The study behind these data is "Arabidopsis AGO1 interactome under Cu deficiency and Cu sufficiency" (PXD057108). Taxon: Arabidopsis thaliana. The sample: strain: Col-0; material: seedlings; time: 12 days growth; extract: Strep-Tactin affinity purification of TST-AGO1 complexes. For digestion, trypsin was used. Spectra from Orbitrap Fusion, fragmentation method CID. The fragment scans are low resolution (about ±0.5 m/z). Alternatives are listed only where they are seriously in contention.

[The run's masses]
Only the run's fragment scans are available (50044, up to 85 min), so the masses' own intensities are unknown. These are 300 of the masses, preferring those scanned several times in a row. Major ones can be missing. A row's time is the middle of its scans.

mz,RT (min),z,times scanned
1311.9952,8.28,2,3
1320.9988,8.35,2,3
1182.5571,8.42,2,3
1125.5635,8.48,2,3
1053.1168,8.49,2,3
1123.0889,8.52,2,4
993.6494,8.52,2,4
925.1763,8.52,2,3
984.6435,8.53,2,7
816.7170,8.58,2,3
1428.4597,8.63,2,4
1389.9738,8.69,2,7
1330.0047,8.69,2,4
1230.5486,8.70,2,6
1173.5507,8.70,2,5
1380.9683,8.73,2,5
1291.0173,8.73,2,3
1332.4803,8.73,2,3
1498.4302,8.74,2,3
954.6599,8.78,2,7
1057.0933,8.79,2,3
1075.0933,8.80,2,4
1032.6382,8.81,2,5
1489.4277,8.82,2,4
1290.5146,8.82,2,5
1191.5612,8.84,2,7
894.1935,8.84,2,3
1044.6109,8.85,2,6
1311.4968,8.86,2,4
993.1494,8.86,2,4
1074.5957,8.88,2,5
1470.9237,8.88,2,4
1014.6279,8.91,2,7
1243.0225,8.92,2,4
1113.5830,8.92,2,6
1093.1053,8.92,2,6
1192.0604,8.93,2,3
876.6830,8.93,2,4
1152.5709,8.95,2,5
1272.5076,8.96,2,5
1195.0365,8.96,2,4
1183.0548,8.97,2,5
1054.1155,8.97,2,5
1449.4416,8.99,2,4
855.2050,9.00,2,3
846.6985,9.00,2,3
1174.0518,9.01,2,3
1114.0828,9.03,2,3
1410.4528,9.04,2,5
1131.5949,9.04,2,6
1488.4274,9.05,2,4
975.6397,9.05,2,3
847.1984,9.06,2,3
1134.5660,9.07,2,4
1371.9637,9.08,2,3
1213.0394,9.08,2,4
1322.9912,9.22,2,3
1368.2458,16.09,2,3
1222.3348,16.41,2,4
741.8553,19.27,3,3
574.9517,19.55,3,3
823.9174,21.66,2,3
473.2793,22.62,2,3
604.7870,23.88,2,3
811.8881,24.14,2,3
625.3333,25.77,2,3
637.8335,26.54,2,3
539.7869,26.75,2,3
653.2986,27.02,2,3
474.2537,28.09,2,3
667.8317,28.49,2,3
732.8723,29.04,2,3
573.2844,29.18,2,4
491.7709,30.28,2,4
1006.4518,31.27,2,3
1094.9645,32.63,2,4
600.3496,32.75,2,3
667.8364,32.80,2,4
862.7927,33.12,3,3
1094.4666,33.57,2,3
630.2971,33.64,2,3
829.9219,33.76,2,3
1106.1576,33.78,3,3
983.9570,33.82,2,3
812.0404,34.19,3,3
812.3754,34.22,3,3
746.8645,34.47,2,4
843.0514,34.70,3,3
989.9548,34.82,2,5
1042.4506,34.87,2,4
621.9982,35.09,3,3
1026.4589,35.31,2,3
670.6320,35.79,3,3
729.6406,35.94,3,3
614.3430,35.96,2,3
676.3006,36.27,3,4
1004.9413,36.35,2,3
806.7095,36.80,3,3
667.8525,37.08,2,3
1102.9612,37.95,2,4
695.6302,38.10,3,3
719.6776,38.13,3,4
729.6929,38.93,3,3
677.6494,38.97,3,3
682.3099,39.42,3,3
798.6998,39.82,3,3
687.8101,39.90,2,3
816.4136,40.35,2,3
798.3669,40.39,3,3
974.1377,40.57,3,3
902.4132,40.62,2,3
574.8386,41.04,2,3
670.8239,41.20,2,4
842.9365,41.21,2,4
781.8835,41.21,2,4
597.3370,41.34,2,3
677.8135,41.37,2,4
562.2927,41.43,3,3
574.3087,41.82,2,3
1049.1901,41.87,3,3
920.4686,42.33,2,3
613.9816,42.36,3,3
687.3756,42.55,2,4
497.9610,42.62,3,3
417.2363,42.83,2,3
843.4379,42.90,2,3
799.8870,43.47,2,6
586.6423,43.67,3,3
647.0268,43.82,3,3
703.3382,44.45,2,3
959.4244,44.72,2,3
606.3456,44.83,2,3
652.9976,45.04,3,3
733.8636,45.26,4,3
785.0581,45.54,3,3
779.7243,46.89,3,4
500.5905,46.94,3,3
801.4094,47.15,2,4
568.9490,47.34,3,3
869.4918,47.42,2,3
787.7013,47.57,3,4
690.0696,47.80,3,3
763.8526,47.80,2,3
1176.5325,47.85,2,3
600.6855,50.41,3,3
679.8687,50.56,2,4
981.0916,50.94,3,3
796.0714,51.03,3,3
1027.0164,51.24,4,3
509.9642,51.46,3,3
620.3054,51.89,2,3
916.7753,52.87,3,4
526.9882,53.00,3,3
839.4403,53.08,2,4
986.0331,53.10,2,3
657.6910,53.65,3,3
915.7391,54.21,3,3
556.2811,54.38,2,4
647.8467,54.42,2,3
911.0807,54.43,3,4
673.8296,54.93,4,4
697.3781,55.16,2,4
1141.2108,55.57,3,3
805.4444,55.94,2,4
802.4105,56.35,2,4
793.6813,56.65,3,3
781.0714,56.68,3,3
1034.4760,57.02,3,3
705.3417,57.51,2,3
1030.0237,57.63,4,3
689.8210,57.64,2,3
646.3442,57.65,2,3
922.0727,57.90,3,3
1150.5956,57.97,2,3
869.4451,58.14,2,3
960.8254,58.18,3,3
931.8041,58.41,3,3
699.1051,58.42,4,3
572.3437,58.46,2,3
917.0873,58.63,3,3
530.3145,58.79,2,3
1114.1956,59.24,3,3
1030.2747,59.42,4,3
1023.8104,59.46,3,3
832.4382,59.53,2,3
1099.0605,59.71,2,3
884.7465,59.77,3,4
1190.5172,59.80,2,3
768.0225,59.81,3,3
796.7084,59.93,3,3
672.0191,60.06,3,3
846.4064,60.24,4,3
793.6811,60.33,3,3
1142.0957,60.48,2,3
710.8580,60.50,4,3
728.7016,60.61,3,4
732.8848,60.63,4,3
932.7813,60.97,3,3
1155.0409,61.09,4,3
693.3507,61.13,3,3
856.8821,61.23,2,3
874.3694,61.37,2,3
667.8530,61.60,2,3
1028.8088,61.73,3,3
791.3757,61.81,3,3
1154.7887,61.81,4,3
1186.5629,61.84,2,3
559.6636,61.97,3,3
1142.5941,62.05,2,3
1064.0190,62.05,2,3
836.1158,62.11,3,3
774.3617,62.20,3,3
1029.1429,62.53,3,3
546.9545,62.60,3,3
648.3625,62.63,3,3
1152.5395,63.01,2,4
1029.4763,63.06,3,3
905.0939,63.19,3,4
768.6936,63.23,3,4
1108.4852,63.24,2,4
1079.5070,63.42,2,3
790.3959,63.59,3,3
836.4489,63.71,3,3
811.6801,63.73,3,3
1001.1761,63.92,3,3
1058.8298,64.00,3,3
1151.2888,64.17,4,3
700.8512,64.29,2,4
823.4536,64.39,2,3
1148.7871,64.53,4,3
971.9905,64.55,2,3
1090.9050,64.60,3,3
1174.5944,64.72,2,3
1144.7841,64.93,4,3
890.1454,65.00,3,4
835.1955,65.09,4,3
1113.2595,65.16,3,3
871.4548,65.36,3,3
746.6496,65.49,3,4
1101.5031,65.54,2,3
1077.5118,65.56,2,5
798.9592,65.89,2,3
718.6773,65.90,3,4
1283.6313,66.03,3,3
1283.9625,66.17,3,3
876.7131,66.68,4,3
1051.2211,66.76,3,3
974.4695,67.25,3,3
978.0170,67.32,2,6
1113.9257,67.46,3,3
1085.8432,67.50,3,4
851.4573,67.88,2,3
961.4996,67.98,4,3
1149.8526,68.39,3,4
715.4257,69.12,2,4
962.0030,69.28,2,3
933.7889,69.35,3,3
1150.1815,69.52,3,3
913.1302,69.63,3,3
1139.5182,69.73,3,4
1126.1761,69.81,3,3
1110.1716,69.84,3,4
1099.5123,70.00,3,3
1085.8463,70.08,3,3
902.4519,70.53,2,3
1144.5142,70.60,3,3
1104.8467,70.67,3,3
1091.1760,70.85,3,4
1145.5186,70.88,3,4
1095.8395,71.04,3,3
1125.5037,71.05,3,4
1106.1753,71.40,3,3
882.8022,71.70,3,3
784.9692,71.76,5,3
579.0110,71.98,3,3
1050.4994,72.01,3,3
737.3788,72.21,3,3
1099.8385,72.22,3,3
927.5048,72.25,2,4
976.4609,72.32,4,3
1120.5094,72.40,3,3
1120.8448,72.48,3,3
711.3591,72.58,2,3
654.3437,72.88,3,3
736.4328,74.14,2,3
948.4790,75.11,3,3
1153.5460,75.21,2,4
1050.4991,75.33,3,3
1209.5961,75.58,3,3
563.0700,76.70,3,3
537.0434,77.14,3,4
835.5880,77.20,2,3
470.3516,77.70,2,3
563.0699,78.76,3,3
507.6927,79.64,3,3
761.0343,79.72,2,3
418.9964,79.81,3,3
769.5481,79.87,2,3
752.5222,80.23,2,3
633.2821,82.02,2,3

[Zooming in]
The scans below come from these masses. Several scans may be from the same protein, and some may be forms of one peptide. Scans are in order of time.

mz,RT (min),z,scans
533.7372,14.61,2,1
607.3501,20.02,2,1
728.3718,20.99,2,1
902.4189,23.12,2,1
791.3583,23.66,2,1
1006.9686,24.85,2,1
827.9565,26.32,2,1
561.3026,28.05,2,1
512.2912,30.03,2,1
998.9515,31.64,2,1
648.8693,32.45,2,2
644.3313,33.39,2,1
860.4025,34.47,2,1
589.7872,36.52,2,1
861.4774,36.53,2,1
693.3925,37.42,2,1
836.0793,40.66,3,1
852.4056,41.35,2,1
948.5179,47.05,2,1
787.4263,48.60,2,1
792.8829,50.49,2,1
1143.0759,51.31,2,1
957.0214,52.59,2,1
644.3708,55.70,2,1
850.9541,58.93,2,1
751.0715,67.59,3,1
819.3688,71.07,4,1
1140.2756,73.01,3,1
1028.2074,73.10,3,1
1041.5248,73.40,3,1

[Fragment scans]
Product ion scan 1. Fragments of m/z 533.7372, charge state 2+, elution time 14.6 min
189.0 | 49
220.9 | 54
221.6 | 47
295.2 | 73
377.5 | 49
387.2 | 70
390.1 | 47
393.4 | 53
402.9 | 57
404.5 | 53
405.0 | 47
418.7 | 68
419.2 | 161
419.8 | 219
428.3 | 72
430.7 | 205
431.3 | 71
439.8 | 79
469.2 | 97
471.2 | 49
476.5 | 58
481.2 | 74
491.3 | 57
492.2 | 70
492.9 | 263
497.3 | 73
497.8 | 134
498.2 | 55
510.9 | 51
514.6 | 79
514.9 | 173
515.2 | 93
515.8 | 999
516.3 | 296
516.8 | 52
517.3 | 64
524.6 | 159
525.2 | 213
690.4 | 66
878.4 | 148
Candidate peptides: {"TSSTNGEDQK": "90%"}
Assignments: y(8)-H2O(2+) at 430.7 | precursor-H2O(2+) at 524.6 | y(8) at 878.4 | y(8)(2+) at 439.8 | y(6) at 690.4 | b(5) at 491.3 | b(2) at 189.0 | y(3) at 390.1

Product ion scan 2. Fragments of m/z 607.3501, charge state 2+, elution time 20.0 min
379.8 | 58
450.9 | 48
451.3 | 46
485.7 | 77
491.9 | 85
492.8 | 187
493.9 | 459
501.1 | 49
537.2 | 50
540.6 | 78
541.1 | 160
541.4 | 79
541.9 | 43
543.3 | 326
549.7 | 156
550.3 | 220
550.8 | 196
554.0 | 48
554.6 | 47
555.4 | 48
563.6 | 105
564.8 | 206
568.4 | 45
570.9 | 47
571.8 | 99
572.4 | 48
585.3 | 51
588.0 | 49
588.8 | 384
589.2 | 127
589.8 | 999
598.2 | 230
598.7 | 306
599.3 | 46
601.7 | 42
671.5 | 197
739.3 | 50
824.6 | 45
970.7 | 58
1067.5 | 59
Candidate peptides: {"DQNGKPVSLKK": "99%"}
Assignments: b(5) at 543.3 | precursor-H2O(2+) at 598.7 | y(10)(2+) at 550.3 | y(6) at 671.5 | y(10)-H2O(2+) at 541.1 | b(10) at 1067.5 | y(9) at 970.7 | b(7) at 739.3

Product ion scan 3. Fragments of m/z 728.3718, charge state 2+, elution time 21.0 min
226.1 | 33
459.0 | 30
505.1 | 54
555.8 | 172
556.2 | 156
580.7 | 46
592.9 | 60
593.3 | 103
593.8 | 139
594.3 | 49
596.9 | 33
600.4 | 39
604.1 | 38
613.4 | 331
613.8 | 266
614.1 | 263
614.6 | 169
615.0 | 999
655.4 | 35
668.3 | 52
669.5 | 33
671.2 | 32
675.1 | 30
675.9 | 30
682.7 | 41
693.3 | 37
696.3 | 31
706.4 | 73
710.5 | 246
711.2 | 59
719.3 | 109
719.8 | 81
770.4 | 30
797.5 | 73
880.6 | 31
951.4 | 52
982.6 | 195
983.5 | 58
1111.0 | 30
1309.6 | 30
Candidate peptides: {"TEDKGKEYGSTIK": "99%"}
Assignments: y(11)(2+) at 613.4 | y(9) at 982.6 | y(10)(2+) at 555.8 | precursor-H2O(2+) at 719.3 | y(7) at 797.5 | y(9)+i at 983.5 | b(8) at 951.4 | y(6) at 668.3 | b(12) at 1309.6 | b(7)-H2O at 770.4

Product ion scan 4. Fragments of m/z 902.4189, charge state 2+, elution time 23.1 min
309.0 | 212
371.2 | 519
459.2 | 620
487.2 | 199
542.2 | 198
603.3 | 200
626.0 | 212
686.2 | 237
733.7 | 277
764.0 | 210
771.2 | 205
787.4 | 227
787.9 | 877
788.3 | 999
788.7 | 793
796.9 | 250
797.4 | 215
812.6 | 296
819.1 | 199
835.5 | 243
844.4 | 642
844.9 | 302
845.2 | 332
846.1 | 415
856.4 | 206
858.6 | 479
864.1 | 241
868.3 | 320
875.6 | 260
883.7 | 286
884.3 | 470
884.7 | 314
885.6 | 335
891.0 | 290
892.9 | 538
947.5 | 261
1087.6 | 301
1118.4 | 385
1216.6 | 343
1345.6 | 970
Candidate peptides: {"KLEGEESNEAEEPSQK": "90%"}
Assignments: y(7) at 788.3 | b(12) at 1345.6 | y(4) at 459.2 | b(3) at 371.2 | y(10) at 1118.4 | b(11) at 1216.6 | b(10) at 1087.6 | b(6) at 686.2 | y(7)-NH3 at 771.2

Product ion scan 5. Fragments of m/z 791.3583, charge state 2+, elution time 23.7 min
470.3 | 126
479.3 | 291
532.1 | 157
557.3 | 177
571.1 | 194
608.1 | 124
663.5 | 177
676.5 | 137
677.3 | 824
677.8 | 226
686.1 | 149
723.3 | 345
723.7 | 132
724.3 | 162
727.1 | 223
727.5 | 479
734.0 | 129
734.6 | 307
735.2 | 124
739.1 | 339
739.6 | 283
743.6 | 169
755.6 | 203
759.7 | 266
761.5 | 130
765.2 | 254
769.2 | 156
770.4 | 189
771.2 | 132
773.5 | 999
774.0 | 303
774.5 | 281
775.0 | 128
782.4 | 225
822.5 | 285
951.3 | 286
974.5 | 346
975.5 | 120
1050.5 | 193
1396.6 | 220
Candidate peptides: {"GKGC(cam)EVEVDESGSTK": "99%"}
Assignments: b(9) at 974.5 | y(7) at 723.3 | y(5) at 479.3 | y(9) at 951.3 | y(8) at 822.5 | precursor-H2O(2+) at 782.4 | y(13) at 1396.6 | y(10) at 1050.5 | b(5) at 532.1 | y(6) at 608.1 | b(9)+i at 975.5

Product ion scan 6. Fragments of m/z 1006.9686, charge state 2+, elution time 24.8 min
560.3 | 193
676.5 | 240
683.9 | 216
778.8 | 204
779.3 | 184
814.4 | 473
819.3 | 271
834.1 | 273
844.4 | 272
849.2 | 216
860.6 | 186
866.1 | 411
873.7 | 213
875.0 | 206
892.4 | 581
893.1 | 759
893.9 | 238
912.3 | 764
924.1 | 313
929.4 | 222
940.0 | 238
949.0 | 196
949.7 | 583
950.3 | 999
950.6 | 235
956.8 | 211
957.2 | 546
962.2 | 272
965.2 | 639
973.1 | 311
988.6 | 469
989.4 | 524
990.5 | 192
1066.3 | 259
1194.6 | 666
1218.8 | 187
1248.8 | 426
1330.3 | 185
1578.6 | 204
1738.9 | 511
Candidate peptides: {"(ac)-ATTTTEATKTSSTNGEDQK": "90%"}
Assignments: y(18)(2+) at 950.3 | y(11) at 1194.6 | y(9) at 965.2 | b(17) at 1738.9 | b(8) at 819.3 | y(10) at 1066.3 | b(9)-H2O at 929.4 | y(13)(2+) at 683.9 | y(15)-H2O at 1578.6

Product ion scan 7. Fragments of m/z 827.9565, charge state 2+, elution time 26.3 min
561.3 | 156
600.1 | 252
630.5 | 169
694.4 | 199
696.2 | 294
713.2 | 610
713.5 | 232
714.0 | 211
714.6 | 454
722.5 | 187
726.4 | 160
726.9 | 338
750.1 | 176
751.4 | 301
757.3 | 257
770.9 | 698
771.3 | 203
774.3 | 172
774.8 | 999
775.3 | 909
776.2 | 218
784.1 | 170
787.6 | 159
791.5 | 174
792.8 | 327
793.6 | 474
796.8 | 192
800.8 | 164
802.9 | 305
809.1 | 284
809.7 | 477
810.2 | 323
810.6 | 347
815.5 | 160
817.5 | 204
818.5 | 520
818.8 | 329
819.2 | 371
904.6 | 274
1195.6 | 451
Candidate peptides: {"TTEKYKGGSSTLVVGK": "90%"}
Assignments: y(12) at 1195.6 | precursor-H2O(2+) at 819.2 | y(14)(2+) or b(14)(2+) at 726.9 | b(6) at 751.4 | y(10) at 904.6 | b(7)-NH3 at 791.5

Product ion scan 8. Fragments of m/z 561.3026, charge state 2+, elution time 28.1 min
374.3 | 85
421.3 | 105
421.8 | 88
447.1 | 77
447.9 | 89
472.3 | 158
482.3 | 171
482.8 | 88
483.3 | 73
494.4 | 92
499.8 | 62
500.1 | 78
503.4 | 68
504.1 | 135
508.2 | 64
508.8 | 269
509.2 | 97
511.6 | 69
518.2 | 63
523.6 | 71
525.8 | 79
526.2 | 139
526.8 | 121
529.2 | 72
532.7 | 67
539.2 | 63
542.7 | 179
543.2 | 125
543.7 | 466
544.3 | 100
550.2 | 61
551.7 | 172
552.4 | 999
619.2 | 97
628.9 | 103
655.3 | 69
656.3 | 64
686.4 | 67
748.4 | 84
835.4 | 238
Candidate peptides: {"TGKSEFPVTR": "99%"}
Assignments: precursor-H2O(2+) at 552.4 | y(7) at 835.4 | y(8)(2+) at 482.3 | y(4) at 472.3 | y(5) at 619.2 | b(4) at 374.3 | y(6) at 748.4

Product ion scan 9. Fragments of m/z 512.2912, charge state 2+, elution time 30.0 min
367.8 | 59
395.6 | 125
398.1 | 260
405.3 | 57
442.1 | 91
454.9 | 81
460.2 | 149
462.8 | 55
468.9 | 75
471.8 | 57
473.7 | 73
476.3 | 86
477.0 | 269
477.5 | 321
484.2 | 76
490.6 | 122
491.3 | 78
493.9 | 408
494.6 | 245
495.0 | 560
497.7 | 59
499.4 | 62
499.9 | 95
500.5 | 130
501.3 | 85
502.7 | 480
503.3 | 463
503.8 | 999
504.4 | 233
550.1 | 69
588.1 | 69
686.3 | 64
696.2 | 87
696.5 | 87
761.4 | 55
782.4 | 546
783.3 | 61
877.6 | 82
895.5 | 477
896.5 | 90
Candidate peptides: {"KLYETLEK": "98%"}
Assignments: precursor-H2O(2+) at 503.8 | y(6) at 782.4 | y(7) at 895.5 | y(4) at 490.6 | y(7)+i at 896.5 | b(7) at 877.6 | y(6)+i at 783.3 | b(3) at 405.3

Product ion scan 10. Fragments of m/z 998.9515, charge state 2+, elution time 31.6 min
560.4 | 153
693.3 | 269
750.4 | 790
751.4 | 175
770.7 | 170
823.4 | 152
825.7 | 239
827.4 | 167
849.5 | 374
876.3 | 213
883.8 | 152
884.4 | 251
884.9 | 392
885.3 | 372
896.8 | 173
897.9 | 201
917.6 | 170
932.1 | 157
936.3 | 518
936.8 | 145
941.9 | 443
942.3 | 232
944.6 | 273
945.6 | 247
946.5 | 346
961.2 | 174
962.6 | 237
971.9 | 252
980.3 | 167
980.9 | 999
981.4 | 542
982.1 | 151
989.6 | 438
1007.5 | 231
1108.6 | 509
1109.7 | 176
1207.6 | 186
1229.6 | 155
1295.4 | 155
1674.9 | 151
Candidate peptides: {"M(ox)VGENNEVTASVGGGSSGNSK": "90%"}
Assignments: y(9) at 750.4 | y(11) at 936.3 | y(13) at 1108.6 | y(10) at 849.5 | y(8) at 693.3 | y(12) at 1007.5 | y(19)(2+) at 876.3 | y(14) at 1207.6 | y(13)+i at 1109.7 | y(9)+i at 751.4 | b(12)-H2O at 1229.6

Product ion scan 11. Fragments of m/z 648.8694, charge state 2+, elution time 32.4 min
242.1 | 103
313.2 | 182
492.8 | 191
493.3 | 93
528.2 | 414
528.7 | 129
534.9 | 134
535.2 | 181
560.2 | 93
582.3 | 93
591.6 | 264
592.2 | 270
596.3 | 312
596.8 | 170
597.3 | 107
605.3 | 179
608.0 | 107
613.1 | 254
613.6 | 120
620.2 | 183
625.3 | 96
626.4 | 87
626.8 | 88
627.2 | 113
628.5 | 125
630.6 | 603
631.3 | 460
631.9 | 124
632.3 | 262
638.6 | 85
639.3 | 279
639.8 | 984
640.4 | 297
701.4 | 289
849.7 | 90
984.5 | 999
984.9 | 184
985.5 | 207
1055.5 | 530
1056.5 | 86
Candidate peptides: {"LKAPADSPLQTR": "90%"}
Assignments: y(9) at 984.5 | precursor-H2O(2+) at 639.8 | y(10) at 1055.5 | y(10)(2+) at 528.2 | b(6) at 596.3 | y(6) at 701.4 | y(9)(2+) at 492.8 | b(3) at 313.2 | b(2) at 242.1 | y(10)+i at 1056.5

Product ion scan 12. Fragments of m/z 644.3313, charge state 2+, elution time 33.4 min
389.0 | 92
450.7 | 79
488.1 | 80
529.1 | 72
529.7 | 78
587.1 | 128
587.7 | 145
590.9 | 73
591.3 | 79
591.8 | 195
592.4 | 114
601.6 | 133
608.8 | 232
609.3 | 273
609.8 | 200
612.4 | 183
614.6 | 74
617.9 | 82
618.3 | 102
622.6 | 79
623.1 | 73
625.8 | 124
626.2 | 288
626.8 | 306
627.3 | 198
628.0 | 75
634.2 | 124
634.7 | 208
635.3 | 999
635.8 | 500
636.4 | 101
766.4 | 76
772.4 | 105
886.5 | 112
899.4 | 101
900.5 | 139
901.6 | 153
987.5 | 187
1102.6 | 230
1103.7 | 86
Candidate peptides: {"NADTNGNIVIEK": "99%"}
Assignments: precursor-H2O(2+) at 635.3 | y(10) at 1102.6 | y(9) at 987.5 | y(11)(2+) at 587.7 | y(8) at 886.5 | y(7) at 772.4 | b(9) at 899.4 | y(10)+i at 1103.7 | a(5) at 488.1

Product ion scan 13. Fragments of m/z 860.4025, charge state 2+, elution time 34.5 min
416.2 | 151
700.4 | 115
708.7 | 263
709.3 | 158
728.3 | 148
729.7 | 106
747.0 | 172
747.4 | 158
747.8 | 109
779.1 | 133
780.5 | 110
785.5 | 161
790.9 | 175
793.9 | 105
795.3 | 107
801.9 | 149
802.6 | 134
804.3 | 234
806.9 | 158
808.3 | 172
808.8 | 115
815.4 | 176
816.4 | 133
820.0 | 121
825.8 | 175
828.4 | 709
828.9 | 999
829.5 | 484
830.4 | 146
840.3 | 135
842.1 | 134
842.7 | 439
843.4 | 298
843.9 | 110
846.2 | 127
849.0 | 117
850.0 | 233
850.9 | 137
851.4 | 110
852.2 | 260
Candidate peptides: {"(ac)-M(ox)DTGGNSLASGPDGVKR": "60%"}
Assignments: y(8) at 815.4 | y(7) at 728.3 | precursor-H2O(2+) at 851.4

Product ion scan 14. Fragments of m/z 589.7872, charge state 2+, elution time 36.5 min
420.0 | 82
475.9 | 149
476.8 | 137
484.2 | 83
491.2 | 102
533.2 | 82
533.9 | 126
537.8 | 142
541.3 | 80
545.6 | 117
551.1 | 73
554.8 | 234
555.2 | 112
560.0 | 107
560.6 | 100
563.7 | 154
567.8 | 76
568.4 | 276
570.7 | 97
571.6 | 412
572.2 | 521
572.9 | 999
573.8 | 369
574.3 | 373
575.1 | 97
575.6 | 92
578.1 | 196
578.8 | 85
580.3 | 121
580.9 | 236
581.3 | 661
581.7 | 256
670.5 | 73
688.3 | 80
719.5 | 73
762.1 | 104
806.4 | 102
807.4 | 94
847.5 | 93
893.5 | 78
Candidate peptides: {"GDLSSDIASGTR": "99%"}
Assignments: precursor-H2O(2+) at 580.9 | y(8) at 806.4 | y(5) at 491.2 | y(4) at 420.0 | b(7) at 688.3 | y(9) at 893.5 | y(7) at 719.5

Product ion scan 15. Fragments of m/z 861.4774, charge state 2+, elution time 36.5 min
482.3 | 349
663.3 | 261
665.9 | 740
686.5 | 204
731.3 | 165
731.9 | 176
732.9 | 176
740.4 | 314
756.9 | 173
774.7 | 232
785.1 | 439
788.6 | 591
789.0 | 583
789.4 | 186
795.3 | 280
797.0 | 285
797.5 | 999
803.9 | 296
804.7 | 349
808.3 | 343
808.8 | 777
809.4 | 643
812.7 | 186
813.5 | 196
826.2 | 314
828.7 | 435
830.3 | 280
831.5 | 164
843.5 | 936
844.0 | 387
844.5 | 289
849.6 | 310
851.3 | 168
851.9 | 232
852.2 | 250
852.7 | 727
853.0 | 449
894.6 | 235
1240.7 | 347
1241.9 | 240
Candidate peptides: {"IEREGKDVTIVTFSK": "90%"}
Assignments: precursor-H2O(2+) at 852.7 | b(14)(2+) at 788.6 | y(4) at 482.3 | b(11) at 1240.7 | y(13)(2+) at 740.4 | y(7) at 795.3 | b(11)+i at 1241.9 | y(8) at 894.6

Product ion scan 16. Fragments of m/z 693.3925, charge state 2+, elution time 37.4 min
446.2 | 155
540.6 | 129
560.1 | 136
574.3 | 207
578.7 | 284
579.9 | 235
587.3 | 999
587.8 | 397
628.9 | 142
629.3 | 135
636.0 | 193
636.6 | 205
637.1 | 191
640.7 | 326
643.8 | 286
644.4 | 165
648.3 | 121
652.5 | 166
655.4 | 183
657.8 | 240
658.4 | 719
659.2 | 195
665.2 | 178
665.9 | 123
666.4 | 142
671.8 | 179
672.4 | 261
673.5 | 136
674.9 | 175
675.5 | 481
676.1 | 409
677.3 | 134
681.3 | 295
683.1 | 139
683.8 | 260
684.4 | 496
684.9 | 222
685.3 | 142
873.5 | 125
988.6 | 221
Candidate peptides: {"VIGQDEAVKAISR": "99%"}
Assignments: y(11)(2+) at 587.3 | precursor-H2O(2+) at 684.4 | y(9) at 988.6 | y(5) at 574.3 | y(6)-H2O at 655.4 | y(4) at 446.2 | y(8) at 873.5

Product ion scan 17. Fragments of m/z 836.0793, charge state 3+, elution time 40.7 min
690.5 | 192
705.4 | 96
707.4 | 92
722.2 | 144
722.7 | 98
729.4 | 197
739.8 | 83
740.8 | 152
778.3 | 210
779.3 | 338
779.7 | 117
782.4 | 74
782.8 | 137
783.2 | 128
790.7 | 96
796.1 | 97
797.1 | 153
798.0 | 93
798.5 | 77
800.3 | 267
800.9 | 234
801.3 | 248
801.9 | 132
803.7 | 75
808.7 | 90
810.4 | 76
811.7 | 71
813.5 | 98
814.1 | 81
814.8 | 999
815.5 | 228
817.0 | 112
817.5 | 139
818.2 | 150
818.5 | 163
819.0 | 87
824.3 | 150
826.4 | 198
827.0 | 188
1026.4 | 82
Candidate peptides: not identified

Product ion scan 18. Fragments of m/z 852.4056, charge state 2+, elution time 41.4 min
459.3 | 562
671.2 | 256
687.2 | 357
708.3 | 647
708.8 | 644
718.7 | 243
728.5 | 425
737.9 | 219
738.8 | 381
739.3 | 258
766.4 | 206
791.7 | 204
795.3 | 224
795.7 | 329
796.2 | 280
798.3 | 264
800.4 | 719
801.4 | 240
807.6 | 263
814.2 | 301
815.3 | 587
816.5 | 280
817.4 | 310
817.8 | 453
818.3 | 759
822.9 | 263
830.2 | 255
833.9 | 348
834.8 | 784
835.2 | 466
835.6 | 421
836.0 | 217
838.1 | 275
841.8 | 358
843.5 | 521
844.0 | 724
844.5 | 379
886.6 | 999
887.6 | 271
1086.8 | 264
Candidate peptides: {"(ac)-MDTGGNSLASGPDGVKR": "90%"}
Assignments: y(9) at 886.6 | b(8) at 818.3 | y(15)(2+) at 708.3 | y(8) at 815.3 | y(4) at 459.3 | precursor-H2O(2+) at 843.5 | y(7) at 728.5 | b(7)-H2O at 687.2 | y(8)+i at 816.5 | y(9)+i at 887.6 | y(6) at 671.2

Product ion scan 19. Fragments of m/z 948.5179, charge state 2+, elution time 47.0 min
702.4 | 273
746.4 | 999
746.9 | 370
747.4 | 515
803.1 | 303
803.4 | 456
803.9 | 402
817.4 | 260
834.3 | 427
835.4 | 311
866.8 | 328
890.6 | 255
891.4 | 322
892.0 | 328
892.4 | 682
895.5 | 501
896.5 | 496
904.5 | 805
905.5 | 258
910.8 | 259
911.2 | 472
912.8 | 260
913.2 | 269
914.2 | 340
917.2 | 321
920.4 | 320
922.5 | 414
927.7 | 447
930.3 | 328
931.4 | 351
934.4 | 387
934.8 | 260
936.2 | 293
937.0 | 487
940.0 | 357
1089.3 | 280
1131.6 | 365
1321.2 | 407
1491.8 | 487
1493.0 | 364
Candidate peptides: {"YKLPYTLLSDEGNKVR": "90%"}
Assignments: y(13)(2+) at 746.4 | y(8) at 904.5 | y(13) at 1491.8 | y(14)(2+) at 803.1 | y(6) at 702.4 | y(7) at 817.4 | y(8)+i at 905.5

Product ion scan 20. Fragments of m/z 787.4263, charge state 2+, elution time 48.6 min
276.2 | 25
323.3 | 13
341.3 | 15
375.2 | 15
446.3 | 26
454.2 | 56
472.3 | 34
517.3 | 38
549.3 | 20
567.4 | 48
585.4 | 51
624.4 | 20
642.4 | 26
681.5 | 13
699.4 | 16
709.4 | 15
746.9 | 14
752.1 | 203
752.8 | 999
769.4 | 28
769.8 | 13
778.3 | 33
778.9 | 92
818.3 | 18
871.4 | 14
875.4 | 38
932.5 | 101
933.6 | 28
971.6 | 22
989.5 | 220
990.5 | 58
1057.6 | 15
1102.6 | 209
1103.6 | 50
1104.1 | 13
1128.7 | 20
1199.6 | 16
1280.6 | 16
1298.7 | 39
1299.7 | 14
Candidate peptides: {"GVTTIIGGGDSVAAVEK": "99%"}
Assignments: y(11) at 989.5 | y(12) at 1102.6 | y(10) at 932.5 | y(11)+i at 990.5 | b(5)-H2O at 454.2 | b(6) at 585.4 | y(12)+i at 1103.6 | b(6)-H2O at 567.4 | y(5) at 517.3 | y(9) at 875.4 | b(5) at 472.3 | precursor-H2O(2+) at 778.3 | y(10)+i at 933.6 | y(4) at 446.3 | b(7) at 642.4 | y(2) at 276.2 | y(11)-H2O at 971.6 | b(7)-H2O at 624.4 | b(8) at 699.4 | b(12) at 1057.6 | b(8)-H2O at 681.5

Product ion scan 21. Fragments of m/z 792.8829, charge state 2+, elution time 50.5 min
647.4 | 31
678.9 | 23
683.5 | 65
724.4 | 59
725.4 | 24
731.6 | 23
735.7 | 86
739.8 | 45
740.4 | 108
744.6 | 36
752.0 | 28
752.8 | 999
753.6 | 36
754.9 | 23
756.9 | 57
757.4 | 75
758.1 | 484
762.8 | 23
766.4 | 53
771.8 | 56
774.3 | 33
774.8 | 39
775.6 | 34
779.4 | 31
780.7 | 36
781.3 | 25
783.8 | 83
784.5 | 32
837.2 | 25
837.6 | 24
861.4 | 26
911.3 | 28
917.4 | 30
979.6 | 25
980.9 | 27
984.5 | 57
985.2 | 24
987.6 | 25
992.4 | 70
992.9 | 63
Candidate peptides: {"AADETLFLC(cam)STASAK": "90%"}
Assignments: precursor-H2O(2+) at 783.8 | y(7) at 724.4 | y(9) at 984.5 | b(8) at 861.4 | y(7)+i at 725.4

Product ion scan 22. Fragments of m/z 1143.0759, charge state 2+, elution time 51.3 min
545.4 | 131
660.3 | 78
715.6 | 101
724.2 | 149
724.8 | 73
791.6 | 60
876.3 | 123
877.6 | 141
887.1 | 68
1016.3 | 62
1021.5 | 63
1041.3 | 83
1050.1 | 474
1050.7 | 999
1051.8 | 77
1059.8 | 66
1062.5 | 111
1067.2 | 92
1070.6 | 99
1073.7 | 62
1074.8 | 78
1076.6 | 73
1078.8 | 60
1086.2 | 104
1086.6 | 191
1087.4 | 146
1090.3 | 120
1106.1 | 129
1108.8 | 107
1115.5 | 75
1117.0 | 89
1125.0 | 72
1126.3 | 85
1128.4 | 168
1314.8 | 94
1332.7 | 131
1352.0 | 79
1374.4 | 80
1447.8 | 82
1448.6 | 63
Candidate peptides: {"ADLNVPLDDNQTITDDTRIR": "90%"}
Assignments: y(18)(2+) at 1050.1 | y(12)(2+) at 724.2 | y(4) at 545.4 | y(11) at 1332.7 | y(7) at 876.3 | y(9) at 1090.3 | y(12) at 1447.8 | y(5) at 660.3 | y(15)(2+) at 887.1 | y(12)+i at 1448.6 | y(9)-NH3 at 1073.7

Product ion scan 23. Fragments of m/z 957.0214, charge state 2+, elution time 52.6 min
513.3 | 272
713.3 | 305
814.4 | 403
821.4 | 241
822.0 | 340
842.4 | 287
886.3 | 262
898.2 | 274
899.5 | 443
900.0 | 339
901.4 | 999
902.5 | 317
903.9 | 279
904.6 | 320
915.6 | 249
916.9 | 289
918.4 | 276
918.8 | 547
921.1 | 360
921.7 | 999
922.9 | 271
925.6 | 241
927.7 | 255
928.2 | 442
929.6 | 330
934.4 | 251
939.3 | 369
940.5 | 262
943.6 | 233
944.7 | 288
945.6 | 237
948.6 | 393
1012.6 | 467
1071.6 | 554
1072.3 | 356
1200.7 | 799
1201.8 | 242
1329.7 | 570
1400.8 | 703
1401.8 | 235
Candidate peptides: {"AAEKLAEEGISAEVINLR": "99%"}
Assignments: y(8) at 901.4 | y(17)(2+) at 921.7 | y(11) at 1200.7 | y(13) at 1400.8 | y(12) at 1329.7 | y(10) at 1071.6 | b(10) at 1012.6 | b(9) at 899.5 | y(7) at 814.4 | y(15)(2+) at 822.0 | y(8)+i at 902.5 | b(7) at 713.3 | b(8) at 842.4 | b(5) at 513.3 | y(16)(2+) at 886.3 | y(11)+i at 1201.8 | y(13)+i at 1401.8

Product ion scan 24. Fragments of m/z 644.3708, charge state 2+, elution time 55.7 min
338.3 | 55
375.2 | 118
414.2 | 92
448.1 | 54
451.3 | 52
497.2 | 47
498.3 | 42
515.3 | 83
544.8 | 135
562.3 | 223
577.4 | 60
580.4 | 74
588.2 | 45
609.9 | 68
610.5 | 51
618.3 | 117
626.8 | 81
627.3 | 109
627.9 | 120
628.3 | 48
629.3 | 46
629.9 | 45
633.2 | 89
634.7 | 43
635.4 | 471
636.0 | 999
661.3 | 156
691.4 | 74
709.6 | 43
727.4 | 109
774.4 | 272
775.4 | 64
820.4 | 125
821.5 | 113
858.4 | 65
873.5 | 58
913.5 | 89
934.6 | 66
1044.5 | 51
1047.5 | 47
Candidate peptides: {"QLLLENYPLGK": "99%"}
Assignments: precursor-H2O(2+) at 635.4 | y(7) at 820.4 | y(4) at 414.2 | y(6) at 691.4 | y(5) at 577.4 | b(3)-NH3 at 338.3 | b(4)-NH3 at 451.3

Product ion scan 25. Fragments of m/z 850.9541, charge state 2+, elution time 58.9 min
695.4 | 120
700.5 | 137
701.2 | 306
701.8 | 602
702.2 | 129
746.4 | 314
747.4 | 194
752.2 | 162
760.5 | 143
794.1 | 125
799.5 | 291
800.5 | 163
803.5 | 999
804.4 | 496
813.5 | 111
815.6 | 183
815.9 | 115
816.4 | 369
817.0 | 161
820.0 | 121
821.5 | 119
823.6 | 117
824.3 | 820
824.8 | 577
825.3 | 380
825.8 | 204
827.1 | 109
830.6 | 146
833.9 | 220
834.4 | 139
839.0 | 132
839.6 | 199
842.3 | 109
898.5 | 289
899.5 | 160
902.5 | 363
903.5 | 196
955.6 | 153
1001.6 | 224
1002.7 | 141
Candidate peptides: {"SAIEEGIVVGGGC(cam)ALLR": "90%"}
Assignments: y(8) at 803.5 | y(8)+i at 804.4 | y(9) at 902.5 | y(7) at 746.4 | b(8) at 799.5 | b(9) at 898.5 | y(10) at 1001.6 | y(9)+i at 903.5 | y(7)+i at 747.4 | b(8)+i at 800.5 | b(9)+i at 899.5 | b(10) at 955.6 | y(10)+i at 1002.7 | b(7) at 700.5

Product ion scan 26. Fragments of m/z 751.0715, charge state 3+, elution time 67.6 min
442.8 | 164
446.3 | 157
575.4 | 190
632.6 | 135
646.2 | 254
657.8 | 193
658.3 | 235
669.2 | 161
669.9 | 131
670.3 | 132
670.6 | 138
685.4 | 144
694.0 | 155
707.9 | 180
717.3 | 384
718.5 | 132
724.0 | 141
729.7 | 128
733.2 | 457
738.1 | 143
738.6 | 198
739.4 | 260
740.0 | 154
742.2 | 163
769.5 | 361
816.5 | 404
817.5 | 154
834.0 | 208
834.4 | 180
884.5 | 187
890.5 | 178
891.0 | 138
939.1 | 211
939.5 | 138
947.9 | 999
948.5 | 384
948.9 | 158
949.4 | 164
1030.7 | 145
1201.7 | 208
Candidate peptides: {"(ac)-SNIDIEGILKELPNDGRTPK": "90%"}
Assignments: y(17)(2+) at 947.9 | b(13)(2+) at 733.2 | y(14)(2+) at 769.5 | y(15)(2+) at 834.0 | y(8) or b(8) at 884.5 | y(16)(2+) at 890.5 | y(8)(2+) or b(8)(2+) at 442.8 | b(13)-H2O(2+) at 724.0 | y(17)(3+) at 632.6

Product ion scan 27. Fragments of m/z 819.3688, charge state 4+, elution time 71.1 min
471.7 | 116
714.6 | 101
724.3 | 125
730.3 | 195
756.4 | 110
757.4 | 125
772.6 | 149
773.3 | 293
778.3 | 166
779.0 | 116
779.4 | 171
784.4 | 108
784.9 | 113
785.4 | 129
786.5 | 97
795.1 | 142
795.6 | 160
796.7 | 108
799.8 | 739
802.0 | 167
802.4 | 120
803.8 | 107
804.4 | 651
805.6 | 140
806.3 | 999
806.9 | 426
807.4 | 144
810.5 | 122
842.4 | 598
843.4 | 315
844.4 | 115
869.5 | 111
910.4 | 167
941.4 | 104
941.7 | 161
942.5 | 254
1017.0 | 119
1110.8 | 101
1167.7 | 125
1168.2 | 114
Candidate peptides: no confident match

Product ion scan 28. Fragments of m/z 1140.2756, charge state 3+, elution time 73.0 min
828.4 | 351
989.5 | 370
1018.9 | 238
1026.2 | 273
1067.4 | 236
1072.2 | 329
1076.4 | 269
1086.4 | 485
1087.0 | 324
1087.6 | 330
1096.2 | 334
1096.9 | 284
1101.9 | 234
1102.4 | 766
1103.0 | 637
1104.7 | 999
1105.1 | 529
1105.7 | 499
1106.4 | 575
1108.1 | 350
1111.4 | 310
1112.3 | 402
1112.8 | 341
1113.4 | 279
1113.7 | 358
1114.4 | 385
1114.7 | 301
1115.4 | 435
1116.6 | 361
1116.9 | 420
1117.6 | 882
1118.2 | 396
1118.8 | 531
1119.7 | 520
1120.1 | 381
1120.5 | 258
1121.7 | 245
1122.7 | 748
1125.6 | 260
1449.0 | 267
Candidate peptides: {"FAAGTEAIANKLAELSEKGVTTIIGGGDSVAAVEK as its M+1 isotope": "50%"}
Assignments: y(11) at 989.5 | y(33)(3+) at 1067.4 | b(22)(2+) at 1101.9

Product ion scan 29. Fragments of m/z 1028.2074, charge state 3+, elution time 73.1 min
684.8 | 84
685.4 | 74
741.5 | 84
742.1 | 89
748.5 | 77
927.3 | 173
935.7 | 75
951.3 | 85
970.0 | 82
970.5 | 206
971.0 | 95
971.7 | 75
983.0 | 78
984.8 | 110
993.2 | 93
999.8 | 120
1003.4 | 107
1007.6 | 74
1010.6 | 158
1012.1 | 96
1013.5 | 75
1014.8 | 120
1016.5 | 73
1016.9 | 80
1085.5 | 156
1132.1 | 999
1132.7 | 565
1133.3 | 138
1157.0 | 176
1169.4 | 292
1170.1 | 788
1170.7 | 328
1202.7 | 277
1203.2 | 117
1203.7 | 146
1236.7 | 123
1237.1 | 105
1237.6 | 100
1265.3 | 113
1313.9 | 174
Candidate peptides: no confident match

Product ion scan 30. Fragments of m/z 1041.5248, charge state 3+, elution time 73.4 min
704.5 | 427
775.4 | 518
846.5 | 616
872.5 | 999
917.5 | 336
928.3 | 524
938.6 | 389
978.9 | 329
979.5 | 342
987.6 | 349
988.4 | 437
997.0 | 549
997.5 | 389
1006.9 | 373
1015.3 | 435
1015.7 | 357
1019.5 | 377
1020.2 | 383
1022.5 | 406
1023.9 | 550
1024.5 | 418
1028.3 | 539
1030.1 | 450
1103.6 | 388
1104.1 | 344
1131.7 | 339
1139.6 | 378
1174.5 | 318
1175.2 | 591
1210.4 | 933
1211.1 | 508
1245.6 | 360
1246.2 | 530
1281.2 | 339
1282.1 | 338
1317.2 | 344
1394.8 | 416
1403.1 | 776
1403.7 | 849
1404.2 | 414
Candidate peptides: {"QSNPVPPSTPSSASSAAAAAAAAAAAAAAAAATAATK": "60%"}
Assignments: b(29)(2+) at 1210.4 | b(34)(2+) at 1403.1 | y(10) at 846.5 | b(23)(2+) at 997.0 | y(9) at 775.4 | y(12) at 988.4 | y(8) at 704.5 | b(26)(2+) at 1103.6 | b(30)(2+) at 1245.6 | b(31)(2+) at 1281.2 | y(11) at 917.5 | b(28)(2+) at 1174.5

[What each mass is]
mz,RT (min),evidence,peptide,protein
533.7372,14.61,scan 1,TSSTNGEDQK,CCOAOMT1
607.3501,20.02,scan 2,DQNGKPVSLKK,PRXQ
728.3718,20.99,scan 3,TEDKGKEYGSTIK,hypothetical protein (A0A178W824)
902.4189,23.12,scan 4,KLEGEESNEAEEPSQK,UBA2A
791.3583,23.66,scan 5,GKGC(cam)EVEVDESGSTK,HDA19
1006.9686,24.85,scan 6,(ac)-ATTTTEATKTSSTNGEDQK,CCOAOMT1
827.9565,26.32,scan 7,TTEKYKGGSSTLVVGK,EXL2
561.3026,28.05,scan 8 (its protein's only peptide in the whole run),TGKSEFPVTR,Glycine-rich protein (Q9C9N4) (rests on one peptide)
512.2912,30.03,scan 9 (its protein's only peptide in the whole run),KLYETLEK,PFD2 (rests on one peptide)
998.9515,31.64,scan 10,M(ox)VGENNEVTASVGGGSSGNSK,CLPC2
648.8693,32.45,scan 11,LKAPADSPLQTR,Lon N-terminal domain-containing protein (A0A654EGZ9)
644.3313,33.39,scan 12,NADTNGNIVIEK,CPN60B4
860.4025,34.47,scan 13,(ac)-M(ox)DTGGNSLASGPDGVKR (uncertain),"HDA19, if the peptide is right"
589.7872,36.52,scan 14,GDLSSDIASGTR,Uncharacterized protein (A0A654FD35)
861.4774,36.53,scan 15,IEREGKDVTIVTFSK,PDH2
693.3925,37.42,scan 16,VIGQDEAVKAISR,CLPC2
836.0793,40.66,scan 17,unknown,-
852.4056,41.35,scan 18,(ac)-MDTGGNSLASGPDGVKR,HDA19
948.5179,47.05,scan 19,YKLPYTLLSDEGNKVR,PRXQ
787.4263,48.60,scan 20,GVTTIIGGGDSVAAVEK,PGK1 (or a close relative)
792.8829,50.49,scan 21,AADETLFLC(cam)STASAK,AGM1
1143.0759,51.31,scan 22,ADLNVPLDDNQTITDDTRIR,PGK1
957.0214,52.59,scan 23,AAEKLAEEGISAEVINLR,PDH2
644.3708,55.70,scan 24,QLLLENYPLGK,EXL2 (or a close relative)
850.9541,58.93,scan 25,SAIEEGIVVGGGC(cam)ALLR,CPN60B4
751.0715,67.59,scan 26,(ac)-SNIDIEGILKELPNDGRTPK,Pyruvate kinase (Q0WN17)
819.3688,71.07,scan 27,unknown,-
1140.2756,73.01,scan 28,FAAGTEAIANKLAELSEKGVTTIIGGGDSVAAVEK as its M+1 isotope (uncertain),"PGK1, if the peptide is right"
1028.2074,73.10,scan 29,unknown,-
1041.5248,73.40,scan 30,QSNPVPPSTPSSASSAAAAAAAAAAAAAAAAATAATK (uncertain),"FTSH4, if the peptide is right"

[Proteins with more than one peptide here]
- Scans 1 and 6: 2 peptides of Caffeoyl-CoA O-methyltransferase 1 (CCOAOMT1, O49499). These scans cover residues 2-20 of its 259 residues.
- Scans 2 and 19: 2 peptides of Peroxiredoxin Q, chloroplastic (PRXQ, Q9LU86). These scans cover residues 82-92 and 150-165 of its 216 residues.
- Scans 5 and 18: 2 peptides of Histone deacetylase 19 (HDA19, O22446). These scans cover residues 1-17 and 453-467 of its 501 residues. Scan 13 may belong here too.
- Scans 7 and 24: 2 peptides of Protein EXORDIUM-like 2 (EXL2, Q9FE06). These scans cover residues 90-116 of its 305 residues. 1 of the peptides could also come from a close relative.
- Scans 10 and 16: 2 peptides of Chaperone protein ClpC2, chloroplastic (CLPC2, Q9SXJ7). These scans cover residues 254-274 and 631-643 of its 952 residues.
- Scans 12 and 25: 2 peptides of Chaperonin 60 subunit beta 4, chloroplastic (CPN60B4, Q9C667). These scans cover residues 443-459 and 497-508 of its 611 residues.
- Scans 15 and 23: 2 peptides of Pyruvate dehydrogenase E1 component subunit beta-1, mitochondrial (PDH2, Q38799). These scans cover residues 233-247 and 255-272 of its 363 residues.
- Scans 20 and 22: 2 peptides of Phosphoglycerate kinase 1, chloroplastic (PGK1, Q9LD57). These scans cover residues 99-118 and 425-441 of its 481 residues. 1 of the peptides could also come from a close relative. Scan 28 may belong here too.